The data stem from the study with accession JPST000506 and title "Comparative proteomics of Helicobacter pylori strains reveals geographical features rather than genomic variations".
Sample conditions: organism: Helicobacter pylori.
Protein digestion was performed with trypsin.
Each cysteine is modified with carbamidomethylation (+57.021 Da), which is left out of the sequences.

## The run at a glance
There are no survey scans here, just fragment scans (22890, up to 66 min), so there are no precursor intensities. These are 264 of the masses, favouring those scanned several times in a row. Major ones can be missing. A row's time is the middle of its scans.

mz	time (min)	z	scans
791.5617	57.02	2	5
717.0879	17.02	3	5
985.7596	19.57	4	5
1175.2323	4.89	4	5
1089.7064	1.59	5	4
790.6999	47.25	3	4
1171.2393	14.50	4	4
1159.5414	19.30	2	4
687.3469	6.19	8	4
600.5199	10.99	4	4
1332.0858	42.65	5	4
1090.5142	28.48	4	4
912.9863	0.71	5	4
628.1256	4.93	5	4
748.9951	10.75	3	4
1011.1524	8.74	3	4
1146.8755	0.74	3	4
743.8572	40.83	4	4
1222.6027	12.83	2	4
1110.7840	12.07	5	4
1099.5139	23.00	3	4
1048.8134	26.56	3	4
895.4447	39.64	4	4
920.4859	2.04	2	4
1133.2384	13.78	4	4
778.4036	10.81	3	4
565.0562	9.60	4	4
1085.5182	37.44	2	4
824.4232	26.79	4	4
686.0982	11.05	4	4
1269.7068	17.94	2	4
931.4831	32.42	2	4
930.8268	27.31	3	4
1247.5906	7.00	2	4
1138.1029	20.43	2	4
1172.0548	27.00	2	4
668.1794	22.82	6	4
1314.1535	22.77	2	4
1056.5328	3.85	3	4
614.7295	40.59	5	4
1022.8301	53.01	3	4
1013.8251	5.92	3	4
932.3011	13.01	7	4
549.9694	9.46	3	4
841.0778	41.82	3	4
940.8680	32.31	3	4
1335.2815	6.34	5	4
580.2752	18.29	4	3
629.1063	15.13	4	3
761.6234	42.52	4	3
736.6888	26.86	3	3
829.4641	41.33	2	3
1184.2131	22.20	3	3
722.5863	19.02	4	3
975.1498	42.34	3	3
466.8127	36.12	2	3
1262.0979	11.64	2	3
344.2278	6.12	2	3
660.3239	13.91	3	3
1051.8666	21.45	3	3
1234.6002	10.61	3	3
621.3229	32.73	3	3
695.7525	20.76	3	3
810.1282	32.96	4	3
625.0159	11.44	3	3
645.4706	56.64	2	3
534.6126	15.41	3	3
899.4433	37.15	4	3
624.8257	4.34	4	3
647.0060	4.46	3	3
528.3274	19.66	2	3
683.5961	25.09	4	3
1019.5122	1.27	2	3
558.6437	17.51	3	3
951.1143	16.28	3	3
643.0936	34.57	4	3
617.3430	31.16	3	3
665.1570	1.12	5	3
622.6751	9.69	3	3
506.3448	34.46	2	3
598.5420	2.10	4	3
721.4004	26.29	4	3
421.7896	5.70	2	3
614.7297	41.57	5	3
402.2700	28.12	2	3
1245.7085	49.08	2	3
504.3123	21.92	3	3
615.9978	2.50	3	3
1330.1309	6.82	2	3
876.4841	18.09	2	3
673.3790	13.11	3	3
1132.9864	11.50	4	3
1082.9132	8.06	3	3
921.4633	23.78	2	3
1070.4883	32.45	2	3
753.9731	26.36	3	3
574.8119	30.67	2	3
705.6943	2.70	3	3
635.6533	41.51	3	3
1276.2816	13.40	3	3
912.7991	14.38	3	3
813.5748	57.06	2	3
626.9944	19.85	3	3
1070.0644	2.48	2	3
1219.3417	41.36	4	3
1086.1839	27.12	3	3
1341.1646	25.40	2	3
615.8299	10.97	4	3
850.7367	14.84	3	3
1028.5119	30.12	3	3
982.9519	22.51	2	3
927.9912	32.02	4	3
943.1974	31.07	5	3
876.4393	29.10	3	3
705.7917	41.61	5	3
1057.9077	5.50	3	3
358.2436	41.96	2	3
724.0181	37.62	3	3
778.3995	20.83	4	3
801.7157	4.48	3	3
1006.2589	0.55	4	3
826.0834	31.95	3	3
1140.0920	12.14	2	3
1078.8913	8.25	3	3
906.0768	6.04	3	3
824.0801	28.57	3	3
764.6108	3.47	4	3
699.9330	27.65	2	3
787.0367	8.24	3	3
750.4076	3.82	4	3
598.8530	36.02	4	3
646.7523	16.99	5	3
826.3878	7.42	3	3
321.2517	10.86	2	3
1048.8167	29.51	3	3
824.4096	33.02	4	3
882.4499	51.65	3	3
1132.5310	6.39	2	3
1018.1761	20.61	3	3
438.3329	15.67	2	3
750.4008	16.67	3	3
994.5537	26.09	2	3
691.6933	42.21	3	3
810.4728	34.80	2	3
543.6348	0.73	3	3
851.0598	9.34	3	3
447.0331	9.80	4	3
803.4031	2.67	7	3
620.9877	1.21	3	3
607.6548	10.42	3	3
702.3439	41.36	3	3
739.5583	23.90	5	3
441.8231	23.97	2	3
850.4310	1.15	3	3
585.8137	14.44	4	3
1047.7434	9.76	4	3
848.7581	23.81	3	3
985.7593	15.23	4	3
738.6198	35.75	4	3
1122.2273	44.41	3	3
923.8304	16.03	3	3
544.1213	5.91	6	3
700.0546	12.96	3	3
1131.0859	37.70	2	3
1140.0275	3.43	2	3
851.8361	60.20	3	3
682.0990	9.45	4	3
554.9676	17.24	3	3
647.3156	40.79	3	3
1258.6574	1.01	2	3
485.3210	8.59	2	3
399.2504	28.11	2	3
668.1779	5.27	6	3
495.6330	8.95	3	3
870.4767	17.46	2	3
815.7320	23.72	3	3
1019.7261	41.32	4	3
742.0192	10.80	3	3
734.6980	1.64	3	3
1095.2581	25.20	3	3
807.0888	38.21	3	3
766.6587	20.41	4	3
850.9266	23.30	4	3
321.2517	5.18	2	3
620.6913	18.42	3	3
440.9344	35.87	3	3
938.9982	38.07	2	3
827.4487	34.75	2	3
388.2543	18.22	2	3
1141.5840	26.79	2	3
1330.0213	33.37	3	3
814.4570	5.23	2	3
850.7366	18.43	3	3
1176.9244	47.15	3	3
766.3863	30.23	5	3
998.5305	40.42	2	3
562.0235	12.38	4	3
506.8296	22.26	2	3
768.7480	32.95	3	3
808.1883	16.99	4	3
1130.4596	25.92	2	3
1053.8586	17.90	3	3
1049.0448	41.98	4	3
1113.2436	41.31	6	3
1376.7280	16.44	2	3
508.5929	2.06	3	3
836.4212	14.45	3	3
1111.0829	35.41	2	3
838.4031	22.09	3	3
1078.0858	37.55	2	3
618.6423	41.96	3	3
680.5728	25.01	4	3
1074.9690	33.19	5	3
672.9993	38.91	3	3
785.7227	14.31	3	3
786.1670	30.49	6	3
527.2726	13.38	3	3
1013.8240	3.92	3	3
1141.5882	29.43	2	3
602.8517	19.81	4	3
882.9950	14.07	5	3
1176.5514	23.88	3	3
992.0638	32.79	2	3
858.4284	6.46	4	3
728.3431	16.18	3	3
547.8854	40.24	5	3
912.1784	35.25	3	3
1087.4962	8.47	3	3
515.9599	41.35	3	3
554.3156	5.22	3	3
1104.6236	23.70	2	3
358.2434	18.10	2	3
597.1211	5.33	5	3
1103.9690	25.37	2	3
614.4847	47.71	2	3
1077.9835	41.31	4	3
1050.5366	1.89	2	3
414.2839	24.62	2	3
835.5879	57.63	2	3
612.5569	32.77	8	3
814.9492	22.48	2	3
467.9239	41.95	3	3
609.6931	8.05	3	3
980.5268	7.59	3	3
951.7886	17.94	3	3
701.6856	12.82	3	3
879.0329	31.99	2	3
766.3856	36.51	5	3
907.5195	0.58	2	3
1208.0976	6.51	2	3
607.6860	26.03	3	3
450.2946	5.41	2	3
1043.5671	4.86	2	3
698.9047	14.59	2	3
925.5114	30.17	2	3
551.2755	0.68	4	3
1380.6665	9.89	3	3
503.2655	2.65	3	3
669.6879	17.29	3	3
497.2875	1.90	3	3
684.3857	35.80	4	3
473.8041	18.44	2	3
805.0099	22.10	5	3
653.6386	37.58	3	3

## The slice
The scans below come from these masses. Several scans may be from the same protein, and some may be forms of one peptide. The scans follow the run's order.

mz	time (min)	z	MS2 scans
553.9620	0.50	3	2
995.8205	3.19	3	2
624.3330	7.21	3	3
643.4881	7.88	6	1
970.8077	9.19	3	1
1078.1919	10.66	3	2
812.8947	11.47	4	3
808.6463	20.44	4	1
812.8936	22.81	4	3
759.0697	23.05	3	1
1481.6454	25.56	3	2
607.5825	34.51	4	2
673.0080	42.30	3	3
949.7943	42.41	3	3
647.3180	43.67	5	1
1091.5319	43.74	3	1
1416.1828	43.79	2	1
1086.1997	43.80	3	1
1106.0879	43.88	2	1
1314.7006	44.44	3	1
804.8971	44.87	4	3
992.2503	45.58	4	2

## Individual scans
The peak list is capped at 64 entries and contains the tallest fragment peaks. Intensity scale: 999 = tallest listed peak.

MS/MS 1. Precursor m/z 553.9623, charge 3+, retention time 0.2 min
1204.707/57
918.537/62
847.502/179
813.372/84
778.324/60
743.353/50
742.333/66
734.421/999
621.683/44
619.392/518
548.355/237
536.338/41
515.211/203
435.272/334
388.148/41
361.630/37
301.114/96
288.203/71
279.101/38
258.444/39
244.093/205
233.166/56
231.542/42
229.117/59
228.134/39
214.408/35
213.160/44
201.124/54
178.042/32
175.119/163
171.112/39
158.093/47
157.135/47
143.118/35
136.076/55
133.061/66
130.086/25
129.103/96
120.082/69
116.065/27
Candidate sequences:
#1 DQGVDINALDALFLR: confident
Protein: a variant or close relative of Endolytic murein transglycosylase (mltG, A0ABD7CCF3)
Fragment annotation: 120.082 (immonium F), 158.093 (y1-NH3), 175.119 (y1), 201.124 (internal DI-CO), 228.134 (internal IN), 229.117 (internal DI), 244.093 (b2), 288.203 (y2), 301.114 (b3), 435.272 (y3), 515.211 (b5), 548.355 (y4), 619.392 (y5), 734.421 (y6), 742.333 (b7), 813.372 (b8), 847.502 (y7), 918.537 (y8)

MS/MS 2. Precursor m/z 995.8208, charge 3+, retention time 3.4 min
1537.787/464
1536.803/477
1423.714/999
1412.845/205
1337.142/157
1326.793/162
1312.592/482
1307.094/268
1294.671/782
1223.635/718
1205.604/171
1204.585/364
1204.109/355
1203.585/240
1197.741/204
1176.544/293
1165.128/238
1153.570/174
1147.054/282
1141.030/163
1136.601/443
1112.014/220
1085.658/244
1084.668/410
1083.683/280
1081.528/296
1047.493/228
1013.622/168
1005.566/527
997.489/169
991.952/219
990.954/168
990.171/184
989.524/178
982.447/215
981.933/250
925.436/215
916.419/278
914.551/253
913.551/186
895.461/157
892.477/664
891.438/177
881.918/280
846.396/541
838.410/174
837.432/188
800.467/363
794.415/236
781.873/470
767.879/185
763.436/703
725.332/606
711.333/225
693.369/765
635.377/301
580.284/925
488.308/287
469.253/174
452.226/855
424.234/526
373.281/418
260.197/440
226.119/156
Candidate sequences:
#1 GVSAHQITTGEACHLEASMIEGAFDLLK: confident
Protein: Hydrogenase/urease maturation factor HypB (hypB, Q9ZKU8)
Fragment annotation: 226.119 (b3-H2O), 260.197 (y2), 373.281 (y3), 424.234 (a5), 452.226 (b5), 488.308 (y4), 580.284 (b6), 635.377 (y5), 693.369 (b7), 725.332 (b14²⁺), 763.436 (y7), 781.873 (b15²⁺), 794.415 (b8), 837.432 (y15²⁺), 846.396 (b16²⁺), 881.918 (b17²⁺), 892.477 (y8), 895.461 (b9), 916.419 (b18-H2O²⁺), 925.436 (b18²⁺), 990.954 (b19²⁺), 1005.566 (y9), 1047.493 (b20²⁺), 1081.528 (b11), 1112.014 (b21²⁺), 1136.601 (y10), 1147.054 (y21²⁺), 1203.585 (y22²⁺), 1223.635 (y11), 1294.671 (y12), 1307.094 (b25²⁺), 1312.592 (b13), 1423.714 (y13), 1536.803 (y14)

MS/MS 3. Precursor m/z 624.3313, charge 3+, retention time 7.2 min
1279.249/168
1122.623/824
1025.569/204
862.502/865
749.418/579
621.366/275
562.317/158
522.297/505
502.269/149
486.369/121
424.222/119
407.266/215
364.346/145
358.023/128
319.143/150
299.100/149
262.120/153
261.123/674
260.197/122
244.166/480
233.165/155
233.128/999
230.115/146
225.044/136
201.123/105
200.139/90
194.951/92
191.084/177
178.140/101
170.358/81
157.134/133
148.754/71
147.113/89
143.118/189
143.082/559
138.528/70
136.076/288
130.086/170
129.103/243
Candidate sequences:
#1 SMLNFGVPYLQVDFLK: confident
Protein: Tat pathway signal protein (C2R72_07680, A0A2T6VL26)
Fragment annotation: 129.103 (y1-H2O), 130.086 (y1-NH3), 136.076 (immonium Y), 147.113 (y1), 191.084 (a2), 233.128 (internal PY-CO), 260.197 (y2), 261.123 (internal PY), 262.120 (internal NF), 319.143 (internal NFG), 407.266 (y3), 502.269 (internal PYLQ), 522.297 (y4), 621.366 (y5), 749.418 (y6), 862.502 (y7), 1025.569 (y8), 1122.623 (y9)

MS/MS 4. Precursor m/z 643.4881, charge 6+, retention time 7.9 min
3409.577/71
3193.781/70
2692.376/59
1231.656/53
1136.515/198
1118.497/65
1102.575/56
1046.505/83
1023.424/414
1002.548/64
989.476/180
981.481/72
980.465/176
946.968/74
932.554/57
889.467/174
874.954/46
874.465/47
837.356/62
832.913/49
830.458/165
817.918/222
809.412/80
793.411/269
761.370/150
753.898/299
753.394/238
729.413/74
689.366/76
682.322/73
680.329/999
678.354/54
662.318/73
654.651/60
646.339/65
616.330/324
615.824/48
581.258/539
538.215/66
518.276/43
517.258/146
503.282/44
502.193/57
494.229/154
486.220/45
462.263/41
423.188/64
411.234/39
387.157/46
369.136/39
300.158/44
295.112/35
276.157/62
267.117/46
Candidate sequences:
#1 KGVSAHQITTGEACHLEASMIEGAFDLLKDEGALEK: fairly confident
Protein: Hydrogenase/urease maturation factor HypB (hypB, Q9ZKU8)
Fragment annotation: 276.157 (y2), 369.136 (internal ACH), 411.234 (b8²⁺), 503.282 (b10-H2O²⁺), 615.824 (y11²⁺), 646.339 (y6), 689.366 (y12²⁺), 753.394 (y14²⁺), 753.898 (y14²⁺ 13C), 761.370 (y7), 809.412 (y15-NH3²⁺), 817.918 (y15²⁺), 874.465 (y16²⁺), 889.467 (y8), 980.465 (b19-H2O²⁺), 989.476 (b19²⁺), 1002.548 (y9)

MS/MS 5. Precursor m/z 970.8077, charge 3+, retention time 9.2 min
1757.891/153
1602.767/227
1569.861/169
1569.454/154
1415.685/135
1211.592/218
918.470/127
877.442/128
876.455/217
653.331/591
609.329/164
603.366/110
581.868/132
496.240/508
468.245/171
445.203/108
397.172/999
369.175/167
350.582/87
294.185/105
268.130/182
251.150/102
Candidate sequences:
#1 LN[Ammonia-loss]GEVIEDGVIWPDTYHLPLGEDAFK: tentative
Protein: Endolytic murein transglycosylase (mltG, A0ABD7CCF3), if the peptide is right
Fragment annotation: 251.150 (internal HL), 268.130 (b3), 294.185 (y2), 369.175 (a4), 397.172 (b4), 468.245 (a5), 496.240 (b5), 609.329 (b6), 876.455 (y8), 1602.767 (y14)

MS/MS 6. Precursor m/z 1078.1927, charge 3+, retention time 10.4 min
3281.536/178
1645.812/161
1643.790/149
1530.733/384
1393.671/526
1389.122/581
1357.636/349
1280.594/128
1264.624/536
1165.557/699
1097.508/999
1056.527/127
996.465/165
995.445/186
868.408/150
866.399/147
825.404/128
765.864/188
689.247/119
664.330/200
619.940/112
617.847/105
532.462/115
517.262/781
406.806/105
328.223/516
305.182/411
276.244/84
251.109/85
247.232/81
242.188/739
Candidate sequences:
#1 TLLKPDDVM[Oxidation]DGVASMIHEVGIEAMFPDGTK: leaning
#2 TLLKPDDVMDGVASM[Oxidation]IHEVGIEAMFPDGTK: doubtful
The peaks do not settle the modification site.
Protein: Urease subunit alpha (ureA, Q9ZMZ4)
Fragment annotation (top candidate): 242.188 (internal LK), 305.182 (y3), 328.223 (b3), 517.262 (y5), 664.330 (y6), 689.247 (internal PDDVM[Oxidation]D), 765.864 (y14²⁺), 866.399 (y8), 995.445 (y9), 1165.557 (y11), 1264.624 (y12), 1389.122 (y26²⁺), 1393.671 (y13), 1530.733 (y14), 1643.790 (y15)

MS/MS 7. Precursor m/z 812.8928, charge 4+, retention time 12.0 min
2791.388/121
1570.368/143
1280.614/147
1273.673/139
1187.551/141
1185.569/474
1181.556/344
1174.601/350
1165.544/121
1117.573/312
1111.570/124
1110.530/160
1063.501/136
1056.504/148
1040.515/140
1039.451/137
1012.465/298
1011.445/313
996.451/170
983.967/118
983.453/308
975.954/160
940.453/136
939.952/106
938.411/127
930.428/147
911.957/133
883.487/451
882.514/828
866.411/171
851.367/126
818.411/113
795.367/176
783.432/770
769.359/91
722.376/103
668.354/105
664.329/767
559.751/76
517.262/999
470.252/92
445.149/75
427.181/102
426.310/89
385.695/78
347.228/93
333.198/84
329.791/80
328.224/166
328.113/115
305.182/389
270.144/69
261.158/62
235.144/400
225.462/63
Candidate sequences:
#1 TLLKPDDVMDGVASM[Oxidation]IHEVGIEAM[Oxidation]FPDGTK: doubtful
#2 TLLKPDDVM[Oxidation]DGVASM[Oxidation]IHEVGIEAMFPDGTK: doubtful
#3 TLLKPDDVM[Oxidation]DGVASMIHEVGIEAM[Oxidation]FPDGTK: doubtful
The peaks do not settle the modification site.
Protein: Urease subunit alpha (ureA, Q9ZMZ4)
Fragment annotation (top candidate): 305.182 (y3), 328.113 (internal PDD), 328.224 (b3), 427.181 (internal PDDV), 517.262 (y5), 664.329 (y6), 783.432 (b7), 795.367 (b15²⁺), 911.957 (b17-NH3²⁺), 975.954 (b18-H2O²⁺), 1011.445 (y9), 1110.530 (b10-H2O), 1181.556 (y11), 1185.569 (b11), 1280.614 (y12)

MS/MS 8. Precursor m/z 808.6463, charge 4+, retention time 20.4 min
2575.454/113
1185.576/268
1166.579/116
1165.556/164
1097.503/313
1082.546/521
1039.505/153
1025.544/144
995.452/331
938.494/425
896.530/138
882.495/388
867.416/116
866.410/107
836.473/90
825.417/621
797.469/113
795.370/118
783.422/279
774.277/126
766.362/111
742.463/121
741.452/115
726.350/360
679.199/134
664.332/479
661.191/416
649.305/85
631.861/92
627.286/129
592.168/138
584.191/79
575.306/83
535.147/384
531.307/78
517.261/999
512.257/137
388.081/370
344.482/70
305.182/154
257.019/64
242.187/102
Candidate sequences:
#1 TLLKPNDVM[Oxidation]DGVASMIHEVGIEAMFPDGTK: doubtful
#2 TLLKPNDVMDGVASM[Oxidation]IHEVGIEAMFPDGTK: doubtful
The peaks do not settle the modification site.
Protein: a variant or close relative of Urease subunit alpha (ureA, Q9ZMZ4), if the peptide is right
Fragment annotation (top candidate): 305.182 (y3), 517.261 (y5), 664.332 (y6), 795.370 (y7), 866.410 (y8), 867.416 (y8 13C), 995.452 (y9), 1165.556 (y11)

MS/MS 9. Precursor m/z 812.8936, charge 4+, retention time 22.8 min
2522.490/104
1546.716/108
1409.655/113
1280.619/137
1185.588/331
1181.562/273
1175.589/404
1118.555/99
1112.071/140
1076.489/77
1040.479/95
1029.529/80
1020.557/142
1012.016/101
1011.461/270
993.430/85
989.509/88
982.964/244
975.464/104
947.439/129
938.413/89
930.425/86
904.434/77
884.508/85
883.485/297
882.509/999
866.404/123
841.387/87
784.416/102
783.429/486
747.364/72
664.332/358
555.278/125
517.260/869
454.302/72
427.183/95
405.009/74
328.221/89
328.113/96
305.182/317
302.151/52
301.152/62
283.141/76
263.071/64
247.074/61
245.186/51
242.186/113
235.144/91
Candidate sequences:
#1 TLLKPDDVMDGVASM[Oxidation]IHEVGIEAM[Oxidation]FPDGTK: fairly confident
Protein: Urease subunit alpha (ureA, Q9ZMZ4)
Fragment annotation: 242.186 (internal LK), 247.074 (internal MD), 305.182 (y3), 328.113 (internal PDD), 328.221 (b3), 427.183 (internal PDDV), 517.260 (y5), 664.332 (y6), 747.364 (y7-CH4SO), 783.429 (b7), 882.509 (b8), 947.439 (y17²⁺), 982.964 (y18²⁺), 993.430 (y9-H2O), 1011.461 (y9), 1175.589 (b22-NH3²⁺), 1181.562 (y11), 1185.588 (b11), 1280.619 (y12), 1409.655 (y13), 1546.716 (y14)

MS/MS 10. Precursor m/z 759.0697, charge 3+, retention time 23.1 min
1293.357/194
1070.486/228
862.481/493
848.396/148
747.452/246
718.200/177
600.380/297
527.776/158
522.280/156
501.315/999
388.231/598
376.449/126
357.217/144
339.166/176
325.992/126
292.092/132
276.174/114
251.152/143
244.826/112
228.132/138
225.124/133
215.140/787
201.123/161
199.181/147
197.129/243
Candidate sequences:
#1 EINPDIIKDEVFDFVIVNR: fairly confident
Protein: a variant or close relative of Cag pathogenicity island protein D (BCM300_00565, A0A238GUH8)
Fragment annotation: 215.140 (a2), 225.124 (b2-H2O), 339.166 (b3-H2O), 357.217 (internal IKD), 388.231 (y3), 501.315 (y4), 600.380 (y5), 747.452 (y6), 862.481 (y7)

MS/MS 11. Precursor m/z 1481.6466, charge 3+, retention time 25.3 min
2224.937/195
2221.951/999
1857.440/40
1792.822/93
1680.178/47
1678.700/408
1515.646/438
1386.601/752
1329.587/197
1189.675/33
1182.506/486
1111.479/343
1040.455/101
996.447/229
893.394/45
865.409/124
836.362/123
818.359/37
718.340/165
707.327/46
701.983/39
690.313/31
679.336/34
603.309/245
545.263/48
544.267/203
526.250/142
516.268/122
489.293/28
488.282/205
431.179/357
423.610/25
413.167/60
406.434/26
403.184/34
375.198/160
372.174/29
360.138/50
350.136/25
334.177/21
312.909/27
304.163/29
Candidate sequences: unknown

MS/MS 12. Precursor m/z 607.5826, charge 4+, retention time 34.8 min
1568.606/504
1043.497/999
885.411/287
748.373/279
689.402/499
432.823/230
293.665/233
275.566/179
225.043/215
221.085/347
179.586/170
Candidate sequences:
#1 GIKLNYVEAVALISAHIMEEAR: tentative
Protein: Urease subunit alpha (ureA, Q9ZMZ4), if the peptide is right
Fragment annotation: 179.586 (y3-NH3²⁺), 689.402 (b6), 748.373 (y6), 885.411 (y7), 1043.497 (y9)

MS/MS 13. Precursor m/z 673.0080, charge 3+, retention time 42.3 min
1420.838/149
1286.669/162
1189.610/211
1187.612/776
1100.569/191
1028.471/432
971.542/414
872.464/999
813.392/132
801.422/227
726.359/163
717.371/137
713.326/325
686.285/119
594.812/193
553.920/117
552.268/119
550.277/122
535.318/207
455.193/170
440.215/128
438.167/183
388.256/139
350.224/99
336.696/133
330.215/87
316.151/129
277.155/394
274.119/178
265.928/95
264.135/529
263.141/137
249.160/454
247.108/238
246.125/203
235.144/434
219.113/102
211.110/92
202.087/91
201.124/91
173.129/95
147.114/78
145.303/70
Candidate sequences:
#1 QYYIYVSEVAEHFAGLK: confident
Protein: Heme oxygenase HugZ (hugZ, O25087)
Fragment annotation: 147.114 (y1), 219.113 (internal FA), 235.144 (internal YV-CO), 249.160 (internal YI-CO), 263.141 (internal YV), 264.135 (a2), 274.119 (b2-H2O), 277.155 (internal YI), 316.151 (internal VSE), 336.696 (y6²⁺), 388.256 (y4), 438.167 (b3-NH3), 455.193 (b3), 535.318 (y5), 550.277 (b4-H2O), 713.326 (b5-H2O), 801.422 (y7), 813.392 (b6-NH3), 872.464 (y8), 971.542 (y9), 1028.471 (b8-H2O), 1100.569 (y10), 1187.612 (y11), 1286.669 (y12)

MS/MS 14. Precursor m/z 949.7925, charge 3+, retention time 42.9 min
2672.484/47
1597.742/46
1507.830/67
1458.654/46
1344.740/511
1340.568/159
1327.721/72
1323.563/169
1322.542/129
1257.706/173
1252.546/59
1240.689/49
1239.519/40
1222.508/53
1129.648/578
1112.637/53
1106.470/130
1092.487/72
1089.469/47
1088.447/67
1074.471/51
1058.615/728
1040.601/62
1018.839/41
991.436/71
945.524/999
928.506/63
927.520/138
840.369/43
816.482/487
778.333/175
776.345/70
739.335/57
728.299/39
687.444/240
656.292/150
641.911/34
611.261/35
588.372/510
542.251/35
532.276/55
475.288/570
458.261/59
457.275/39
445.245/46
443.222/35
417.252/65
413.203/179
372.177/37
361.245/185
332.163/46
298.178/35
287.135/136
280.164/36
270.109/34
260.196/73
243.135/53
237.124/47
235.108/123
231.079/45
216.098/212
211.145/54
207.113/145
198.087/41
Candidate sequences:
#1 YAPLSDENTTM[Oxidation]TYSQALEEVLNTLK: confident
Protein: a variant or close relative of M3 family oligoendopeptidase (F7218_01730, A0A7K1NZH6)
Fragment annotation: 198.087 (internal NT-H2O), 207.113 (a2), 211.145 (internal PL), 216.098 (internal NT), 235.108 (b2), 243.135 (internal LE), 260.196 (y2), 280.164 (internal PLS-H2O), 287.135 (internal SQA), 298.178 (internal PLS), 332.163 (b3), 361.245 (y3), 372.177 (internal LEE), 413.203 (internal PLSD), 417.252 (a4), 445.245 (b4), 457.275 (y4-H2O), 458.261 (y4-NH3), 475.288 (y4), 532.276 (b5), 588.372 (y5), 656.292 (internal PLSDEN), 687.444 (y6), 776.345 (b7), 816.482 (y7), 927.520 (y8-H2O), 928.506 (y8-NH3), 945.524 (y8), 991.436 (b9), 1040.601 (y9-H2O), 1058.615 (y9), 1074.471 (b10-H2O), 1092.487 (b10), 1129.648 (y10), 1222.508 (b11-NH3), 1239.519 (b11), 1240.689 (y11-NH3), 1257.706 (y11), 1327.721 (y12-NH3), 1340.568 (b12), 1344.740 (y12)

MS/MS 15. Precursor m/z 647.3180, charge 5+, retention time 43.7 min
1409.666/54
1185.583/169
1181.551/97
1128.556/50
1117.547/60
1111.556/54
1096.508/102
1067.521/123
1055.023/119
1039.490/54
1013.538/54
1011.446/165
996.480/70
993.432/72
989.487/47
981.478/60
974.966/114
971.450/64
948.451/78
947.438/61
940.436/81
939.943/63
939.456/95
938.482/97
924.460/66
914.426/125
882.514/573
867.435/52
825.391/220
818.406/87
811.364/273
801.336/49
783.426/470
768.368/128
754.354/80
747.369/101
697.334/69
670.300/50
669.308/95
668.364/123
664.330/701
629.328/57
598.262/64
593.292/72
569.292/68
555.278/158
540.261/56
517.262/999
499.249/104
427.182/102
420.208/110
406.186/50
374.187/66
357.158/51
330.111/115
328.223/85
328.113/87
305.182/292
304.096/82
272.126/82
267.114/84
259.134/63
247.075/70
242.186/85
Against scan 9, this peptide measures about 15.99 Da lighter. Shared peaks include scan 9's b7, b11, y3, y5, y6, y9, y11 and y13. Moved by the same mass, divided by the ion's charge: scan 9's y18²⁺ to 974.966.
Candidate sequences:
#1 TLLKPDDVMDGVASMIHEVGIEAM[Oxidation]FPDGTK: confident
Protein: Urease subunit alpha (ureA, Q9ZMZ4)
Fragment annotation: 242.186 (internal LK), 247.075 (internal MD), 259.134 (y5²⁺), 272.126 (internal DGV), 304.096 (internal MDG), 305.182 (y3), 328.113 (internal PDD), 328.223 (b3), 374.187 (y7-CH4SO²⁺), 406.186 (y7²⁺), 420.208 (y4), 427.182 (internal PDDV), 499.249 (y5-H2O), 517.262 (y5), 593.292 (b11²⁺), 664.330 (y6), 747.369 (y7-CH4SO), 783.426 (b7), 811.364 (y7), 818.406 (y8-CH4SO), 974.966 (y18²⁺), 993.432 (y9-H2O), 1011.446 (y9), 1013.538 (b9), 1055.023 (b20²⁺), 1111.556 (b21²⁺), 1117.547 (y11-CH4SO), 1128.556 (b10), 1181.551 (y11), 1185.583 (b11), 1409.666 (y13)

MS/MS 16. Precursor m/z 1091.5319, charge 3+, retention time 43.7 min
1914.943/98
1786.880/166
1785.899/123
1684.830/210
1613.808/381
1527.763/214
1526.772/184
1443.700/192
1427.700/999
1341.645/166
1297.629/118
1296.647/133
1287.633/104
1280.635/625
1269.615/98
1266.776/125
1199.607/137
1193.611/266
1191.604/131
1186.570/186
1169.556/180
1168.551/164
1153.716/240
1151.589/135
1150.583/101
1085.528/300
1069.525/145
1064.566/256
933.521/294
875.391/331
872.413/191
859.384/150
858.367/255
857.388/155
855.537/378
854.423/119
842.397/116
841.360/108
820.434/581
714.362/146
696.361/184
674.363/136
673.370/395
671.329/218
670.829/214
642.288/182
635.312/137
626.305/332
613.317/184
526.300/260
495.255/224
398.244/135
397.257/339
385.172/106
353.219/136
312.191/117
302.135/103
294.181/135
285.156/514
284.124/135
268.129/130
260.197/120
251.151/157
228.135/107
Candidate sequences:
#1 QGVLNM[Oxidation]DTPLTTAETASVFSEMLFFEHLK: confident
Protein: M3 family oligoendopeptidase (F7218_01730, A0A7K1NZH6)
Fragment annotation: 228.135 (internal LN), 251.151 (internal HL), 260.197 (y2), 268.129 (b3-NH3), 284.124 (internal TAE-H2O), 285.156 (b3), 294.181 (internal TPL-H2O), 302.135 (internal TAE), 312.191 (internal TPL), 397.257 (y3), 398.244 (b4), 495.255 (b5-NH3), 526.300 (y4), 613.317 (internal PLTTAE), 642.288 (b6-NH3), 673.370 (y5), 714.362 (y11²⁺), 820.434 (y6), 857.388 (b8-H2O), 858.367 (b8-NH3), 875.391 (b8), 933.521 (y7), 1064.566 (y8), 1085.528 (b10), 1168.551 (b11-H2O), 1169.556 (b11-NH3), 1186.570 (b11), 1193.611 (y9), 1199.607 (y21²⁺), 1269.615 (b12-H2O), 1280.635 (y10), 1287.633 (b12), 1341.645 (b13-NH3), 1427.700 (y11), 1526.772 (y12), 1527.763 (y12 13C), 1613.808 (y13), 1684.830 (y14), 1785.899 (y15), 1914.943 (y16)

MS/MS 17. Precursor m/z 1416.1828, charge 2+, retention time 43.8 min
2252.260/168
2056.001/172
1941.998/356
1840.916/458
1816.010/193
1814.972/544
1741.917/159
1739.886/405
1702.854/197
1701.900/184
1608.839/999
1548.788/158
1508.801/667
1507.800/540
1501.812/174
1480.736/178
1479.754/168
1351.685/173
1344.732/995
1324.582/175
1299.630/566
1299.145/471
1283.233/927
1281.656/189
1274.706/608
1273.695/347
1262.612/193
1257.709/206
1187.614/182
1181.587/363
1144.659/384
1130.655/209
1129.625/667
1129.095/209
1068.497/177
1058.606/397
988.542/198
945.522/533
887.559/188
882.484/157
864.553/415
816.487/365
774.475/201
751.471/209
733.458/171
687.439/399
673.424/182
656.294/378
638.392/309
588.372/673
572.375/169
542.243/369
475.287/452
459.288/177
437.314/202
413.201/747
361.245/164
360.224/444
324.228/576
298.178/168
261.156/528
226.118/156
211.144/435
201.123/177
Compared with scan 14, the neutral mass is about 16.00 Da lighter. The peaks in common include that scan's y5, y6, y7, y8, y9, y10, y11 and y12. Moved by the same mass: that scan's b12 to 1324.582.
Candidate sequences:
#1 YAPLSDENTTMTYSQALEEVLNTLK: confident
Protein: a variant or close relative of M3 family oligoendopeptidase (F7218_01730, A0A7K1NZH6)
Fragment annotation: 298.178 (internal PLS), 361.245 (y3), 413.201 (internal PLSD), 475.287 (y4), 542.243 (internal PLSDE), 588.372 (y5), 687.439 (y6), 816.487 (y7), 945.522 (y8), 1058.606 (y9), 1129.625 (y10), 1257.709 (y11), 1299.145 (y23²⁺), 1324.582 (b12), 1344.732 (y12), 1507.800 (y13), 1508.801 (y13 13C), 1608.839 (y14), 1739.886 (y15), 1840.916 (y16), 1941.998 (y17), 2056.001 (y18)

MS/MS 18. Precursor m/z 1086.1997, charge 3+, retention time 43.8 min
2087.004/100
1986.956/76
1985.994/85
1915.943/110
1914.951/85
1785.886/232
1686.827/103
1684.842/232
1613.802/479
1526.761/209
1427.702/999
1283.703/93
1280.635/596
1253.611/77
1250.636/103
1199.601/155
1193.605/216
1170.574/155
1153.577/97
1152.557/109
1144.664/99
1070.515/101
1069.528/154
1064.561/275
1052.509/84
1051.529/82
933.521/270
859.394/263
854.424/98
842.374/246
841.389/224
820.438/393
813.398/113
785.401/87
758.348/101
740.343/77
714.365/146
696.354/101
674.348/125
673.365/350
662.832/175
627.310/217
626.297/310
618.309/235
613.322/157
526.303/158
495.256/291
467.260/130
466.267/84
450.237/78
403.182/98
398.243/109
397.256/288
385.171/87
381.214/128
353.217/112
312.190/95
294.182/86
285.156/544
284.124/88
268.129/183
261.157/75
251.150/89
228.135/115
Against scan 16, the neutral mass is about 16.00 Da lighter. Shared peaks include that scan's y11, y11²⁺, y12, y13, y14, y15, y16 and y21²⁺. Shifted by that mass: that scan's b8 to 859.394, b10 to 1069.528, b11 to 1170.574.
Candidate sequences:
#1 QGVLNMDTPLTTAETASVFSEMLFFEHLK: confident
Protein: M3 family oligoendopeptidase (F7218_01730, A0A7K1NZH6)
Fragment annotation: 228.135 (internal LN), 251.150 (internal HL), 268.129 (b3-NH3), 285.156 (b3), 294.182 (internal TPL-H2O), 312.190 (internal TPL), 381.214 (b4-NH3), 397.256 (y3), 398.243 (b4), 403.182 (internal TTAE), 467.260 (y7²⁺), 495.256 (b5-NH3), 526.303 (y4), 613.322 (internal PLTTAE), 626.297 (b6-NH3), 673.365 (y5), 714.365 (y11²⁺), 740.343 (b7-H2O), 758.348 (b7), 820.438 (y6), 841.389 (b8-H2O), 842.374 (b8-NH3), 859.394 (b8), 933.521 (y7), 1051.529 (b10-H2O), 1052.509 (b10-NH3), 1064.561 (y8), 1069.528 (b10), 1152.557 (b11-H2O), 1153.577 (b11-NH3), 1170.574 (b11), 1193.605 (y9), 1199.601 (y21²⁺), 1253.611 (b12-H2O), 1280.635 (y10), 1427.702 (y11), 1526.761 (y12), 1613.802 (y13), 1684.842 (y14), 1785.886 (y15), 1914.951 (y16), 1915.943 (y16 13C), 1985.994 (y17), 2087.004 (y18)

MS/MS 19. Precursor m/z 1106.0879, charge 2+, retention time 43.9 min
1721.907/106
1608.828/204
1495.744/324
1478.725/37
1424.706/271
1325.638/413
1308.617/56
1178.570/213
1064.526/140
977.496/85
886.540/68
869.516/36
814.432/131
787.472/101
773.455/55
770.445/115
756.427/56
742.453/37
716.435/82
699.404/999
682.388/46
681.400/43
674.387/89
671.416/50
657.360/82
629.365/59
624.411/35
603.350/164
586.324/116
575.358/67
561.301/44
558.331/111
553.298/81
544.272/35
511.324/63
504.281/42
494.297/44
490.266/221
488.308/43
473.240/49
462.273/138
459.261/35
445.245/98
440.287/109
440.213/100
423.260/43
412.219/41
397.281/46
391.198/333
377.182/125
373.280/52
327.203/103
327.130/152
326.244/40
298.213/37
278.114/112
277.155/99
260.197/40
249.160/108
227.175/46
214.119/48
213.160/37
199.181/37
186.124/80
Candidate sequences:
#1 LYNVLLAVFNSYDPNDLLK: confident
Protein: Cag pathogenicity island protein D (BCM300_00565, A0A238GUH8)
Fragment annotation: 186.124 (internal NV-CO), 199.181 (internal LL-CO), 213.160 (internal VL), 214.119 (internal NV), 227.175 (internal LL), 249.160 (a2), 260.197 (y2), 277.155 (b2), 278.114 (internal YN), 298.213 (internal LLA), 326.244 (internal VLL), 327.130 (internal DPN), 327.203 (internal NVL), 373.280 (y3), 377.182 (internal YNV), 391.198 (b3), 397.281 (internal VLLA), 440.213 (internal PNDL), 440.287 (internal NVLL), 462.273 (a4), 473.240 (b4-NH3), 488.308 (y4), 490.266 (b4), 553.298 (internal PNDLL), 575.358 (a5), 586.324 (b5-NH3), 603.350 (b5), 681.400 (y6-H2O), 699.404 (y6), 716.435 (b6), 770.445 (b7-NH3), 787.472 (b7), 814.432 (y7), 869.516 (b8-NH3), 886.540 (b8), 977.496 (y8), 1064.526 (y9), 1178.570 (y10), 1308.617 (y11-NH3), 1325.638 (y11), 1424.706 (y12), 1478.725 (y13-NH3), 1495.744 (y13), 1608.828 (y14), 1721.907 (y15)

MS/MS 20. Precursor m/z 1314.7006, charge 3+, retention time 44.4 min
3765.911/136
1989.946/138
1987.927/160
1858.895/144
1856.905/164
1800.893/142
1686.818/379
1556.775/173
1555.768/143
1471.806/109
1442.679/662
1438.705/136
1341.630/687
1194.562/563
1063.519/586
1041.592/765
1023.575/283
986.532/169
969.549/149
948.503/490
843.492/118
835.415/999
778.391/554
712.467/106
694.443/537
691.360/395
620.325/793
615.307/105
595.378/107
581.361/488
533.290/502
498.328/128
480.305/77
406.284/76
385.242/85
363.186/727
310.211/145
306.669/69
Candidate sequences:
#1 LTLVATIGSNAPYIGLLGTVMGIMLTFMDLGSASGIDTK: confident
Protein: Putative biopolymer transport protein ExbB-like 2 (HP_1445, O25986) (or a close relative)
Fragment annotation: 310.211 (b3-H2O), 363.186 (y3), 385.242 (internal TLVA), 498.328 (b5), 533.290 (y5), 581.361 (b6-H2O), 620.325 (y6), 691.360 (y7), 694.443 (b7-H2O), 712.467 (b7), 778.391 (y8), 835.415 (y9), 948.503 (y10), 1023.575 (b11-H2O), 1041.592 (b11), 1063.519 (y11), 1194.562 (y12), 1341.630 (y13), 1442.679 (y14), 1471.806 (b15), 1555.768 (y15), 1556.775 (y15 13C), 1686.818 (y16), 1856.905 (y18), 1987.927 (y19)

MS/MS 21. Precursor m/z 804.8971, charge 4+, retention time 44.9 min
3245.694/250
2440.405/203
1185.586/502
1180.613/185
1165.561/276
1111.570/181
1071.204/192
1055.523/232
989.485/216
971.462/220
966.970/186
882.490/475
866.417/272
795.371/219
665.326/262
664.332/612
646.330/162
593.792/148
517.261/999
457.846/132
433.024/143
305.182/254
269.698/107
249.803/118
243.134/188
Relative to scan 15, this peptide measures about 15.99 Da lighter. Recurring here: scan 15's b11, b21²⁺, y3, y5 and y6. Shifted by that mass, divided by the ion's charge: scan 15's y7 to 795.371, y11 to 1165.561, y18²⁺ to 966.970.
Candidate sequences:
#1 TLLKPDDVMDGVASMIHEVGIEAMFPDGTK: fairly confident
Protein: Urease subunit alpha (ureA, Q9ZMZ4)
Fragment annotation: 243.134 (internal IE), 305.182 (y3), 517.261 (y5), 646.330 (y6-H2O), 664.332 (y6), 795.371 (y7), 866.417 (y8), 882.490 (b8), 966.970 (y18²⁺), 971.462 (b27³⁺), 1111.570 (b21²⁺), 1165.561 (y11), 1185.586 (b11)

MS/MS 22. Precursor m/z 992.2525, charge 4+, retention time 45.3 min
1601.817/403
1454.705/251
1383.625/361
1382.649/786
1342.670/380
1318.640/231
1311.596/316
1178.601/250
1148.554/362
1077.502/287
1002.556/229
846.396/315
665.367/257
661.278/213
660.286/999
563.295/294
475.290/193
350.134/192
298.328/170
Candidate sequences:
#1 [Acetyl]-MDLESVRGFAYAFFTILFTLFLYAYIFSMYRK: tentative
Protein: Cb-type cytochrome c oxidase subunit IV (ccoQ, O87195), if the peptide is right
Fragment annotation: 475.290 (internal FTIL), 1077.502 (b9), 1148.554 (b10), 1178.601 (y9), 1311.596 (b11), 1382.649 (b12), 1601.817 (y12)

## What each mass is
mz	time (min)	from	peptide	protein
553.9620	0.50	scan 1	DQGVDINALDALFLR	a variant or close relative of mltG
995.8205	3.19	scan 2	GVSAHQITTGEACHLEASMIEGAFDLLK	hypB
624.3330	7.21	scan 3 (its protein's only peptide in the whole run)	SMLNFGVPYLQVDFLK	Tat pathway signal protein (A0A2T6VL26) (rests on one peptide)
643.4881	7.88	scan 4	KGVSAHQITTGEACHLEASMIEGAFDLLKDEGALEK	hypB
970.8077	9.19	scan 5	LN[Ammonia-loss]GEVIEDGVIWPDTYHLPLGEDAFK (only a guess)	mltG, if the peptide is right
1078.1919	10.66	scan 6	TLLKPDDVM[Oxidation]DGVASMIHEVGIEAMFPDGTK (site uncertain)	ureA
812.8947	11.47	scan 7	TLLKPDDVMDGVASM[Oxidation]IHEVGIEAM[Oxidation]FPDGTK (site uncertain)	ureA
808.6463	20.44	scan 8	TLLKPNDVM[Oxidation]DGVASMIHEVGIEAMFPDGTK (only a guess)	a variant or close relative of ureA, if the peptide is right
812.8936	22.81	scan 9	TLLKPDDVMDGVASM[Oxidation]IHEVGIEAM[Oxidation]FPDGTK	ureA
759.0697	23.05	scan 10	EINPDIIKDEVFDFVIVNR	a variant or close relative of Cag pathogenicity island protein D (A0A238GUH8)
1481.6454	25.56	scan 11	unknown	-
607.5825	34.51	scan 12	GIKLNYVEAVALISAHIMEEAR (uncertain)	ureA, if the peptide is right
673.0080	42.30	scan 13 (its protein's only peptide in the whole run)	QYYIYVSEVAEHFAGLK	hugZ (rests on one peptide)
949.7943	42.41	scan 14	YAPLSDENTTM[Oxidation]TYSQALEEVLNTLK	a variant or close relative of M3 family oligoendopeptidase (A0A7K1NZH6)
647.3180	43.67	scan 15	TLLKPDDVMDGVASMIHEVGIEAM[Oxidation]FPDGTK	ureA
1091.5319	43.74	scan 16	QGVLNM[Oxidation]DTPLTTAETASVFSEMLFFEHLK	M3 family oligoendopeptidase (A0A7K1NZH6)
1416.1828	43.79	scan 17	YAPLSDENTTMTYSQALEEVLNTLK	a variant or close relative of M3 family oligoendopeptidase (A0A7K1NZH6)
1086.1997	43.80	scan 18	QGVLNMDTPLTTAETASVFSEMLFFEHLK	M3 family oligoendopeptidase (A0A7K1NZH6)
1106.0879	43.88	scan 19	LYNVLLAVFNSYDPNDLLK	Cag pathogenicity island protein D (A0A238GUH8)
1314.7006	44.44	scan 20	LTLVATIGSNAPYIGLLGTVMGIMLTFMDLGSASGIDTK	HP_1445 (or a close relative)
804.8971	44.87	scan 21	TLLKPDDVMDGVASMIHEVGIEAMFPDGTK	ureA
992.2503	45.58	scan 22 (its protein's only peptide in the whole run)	[Acetyl]-MDLESVRGFAYAFFTILFTLFLYAYIFSMYRK (uncertain)	ccoQ, if the peptide is right (rests on one peptide)

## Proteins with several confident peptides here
- Scans 2 and 4: 2 peptides of Hydrogenase/urease maturation factor HypB (hypB, Q9ZKU8). These scans cover residues 93-128 of its 242 residues.
- Scans 10 and 19: 2 peptides of Cag pathogenicity island protein D (BCM300_00565, A0A238GUH8) or of its close relatives.
- Scans 14, 16, 17 and 18: 2 peptides of M3 family oligoendopeptidase (F7218_01730, A0A7K1NZH6) or of its close relatives.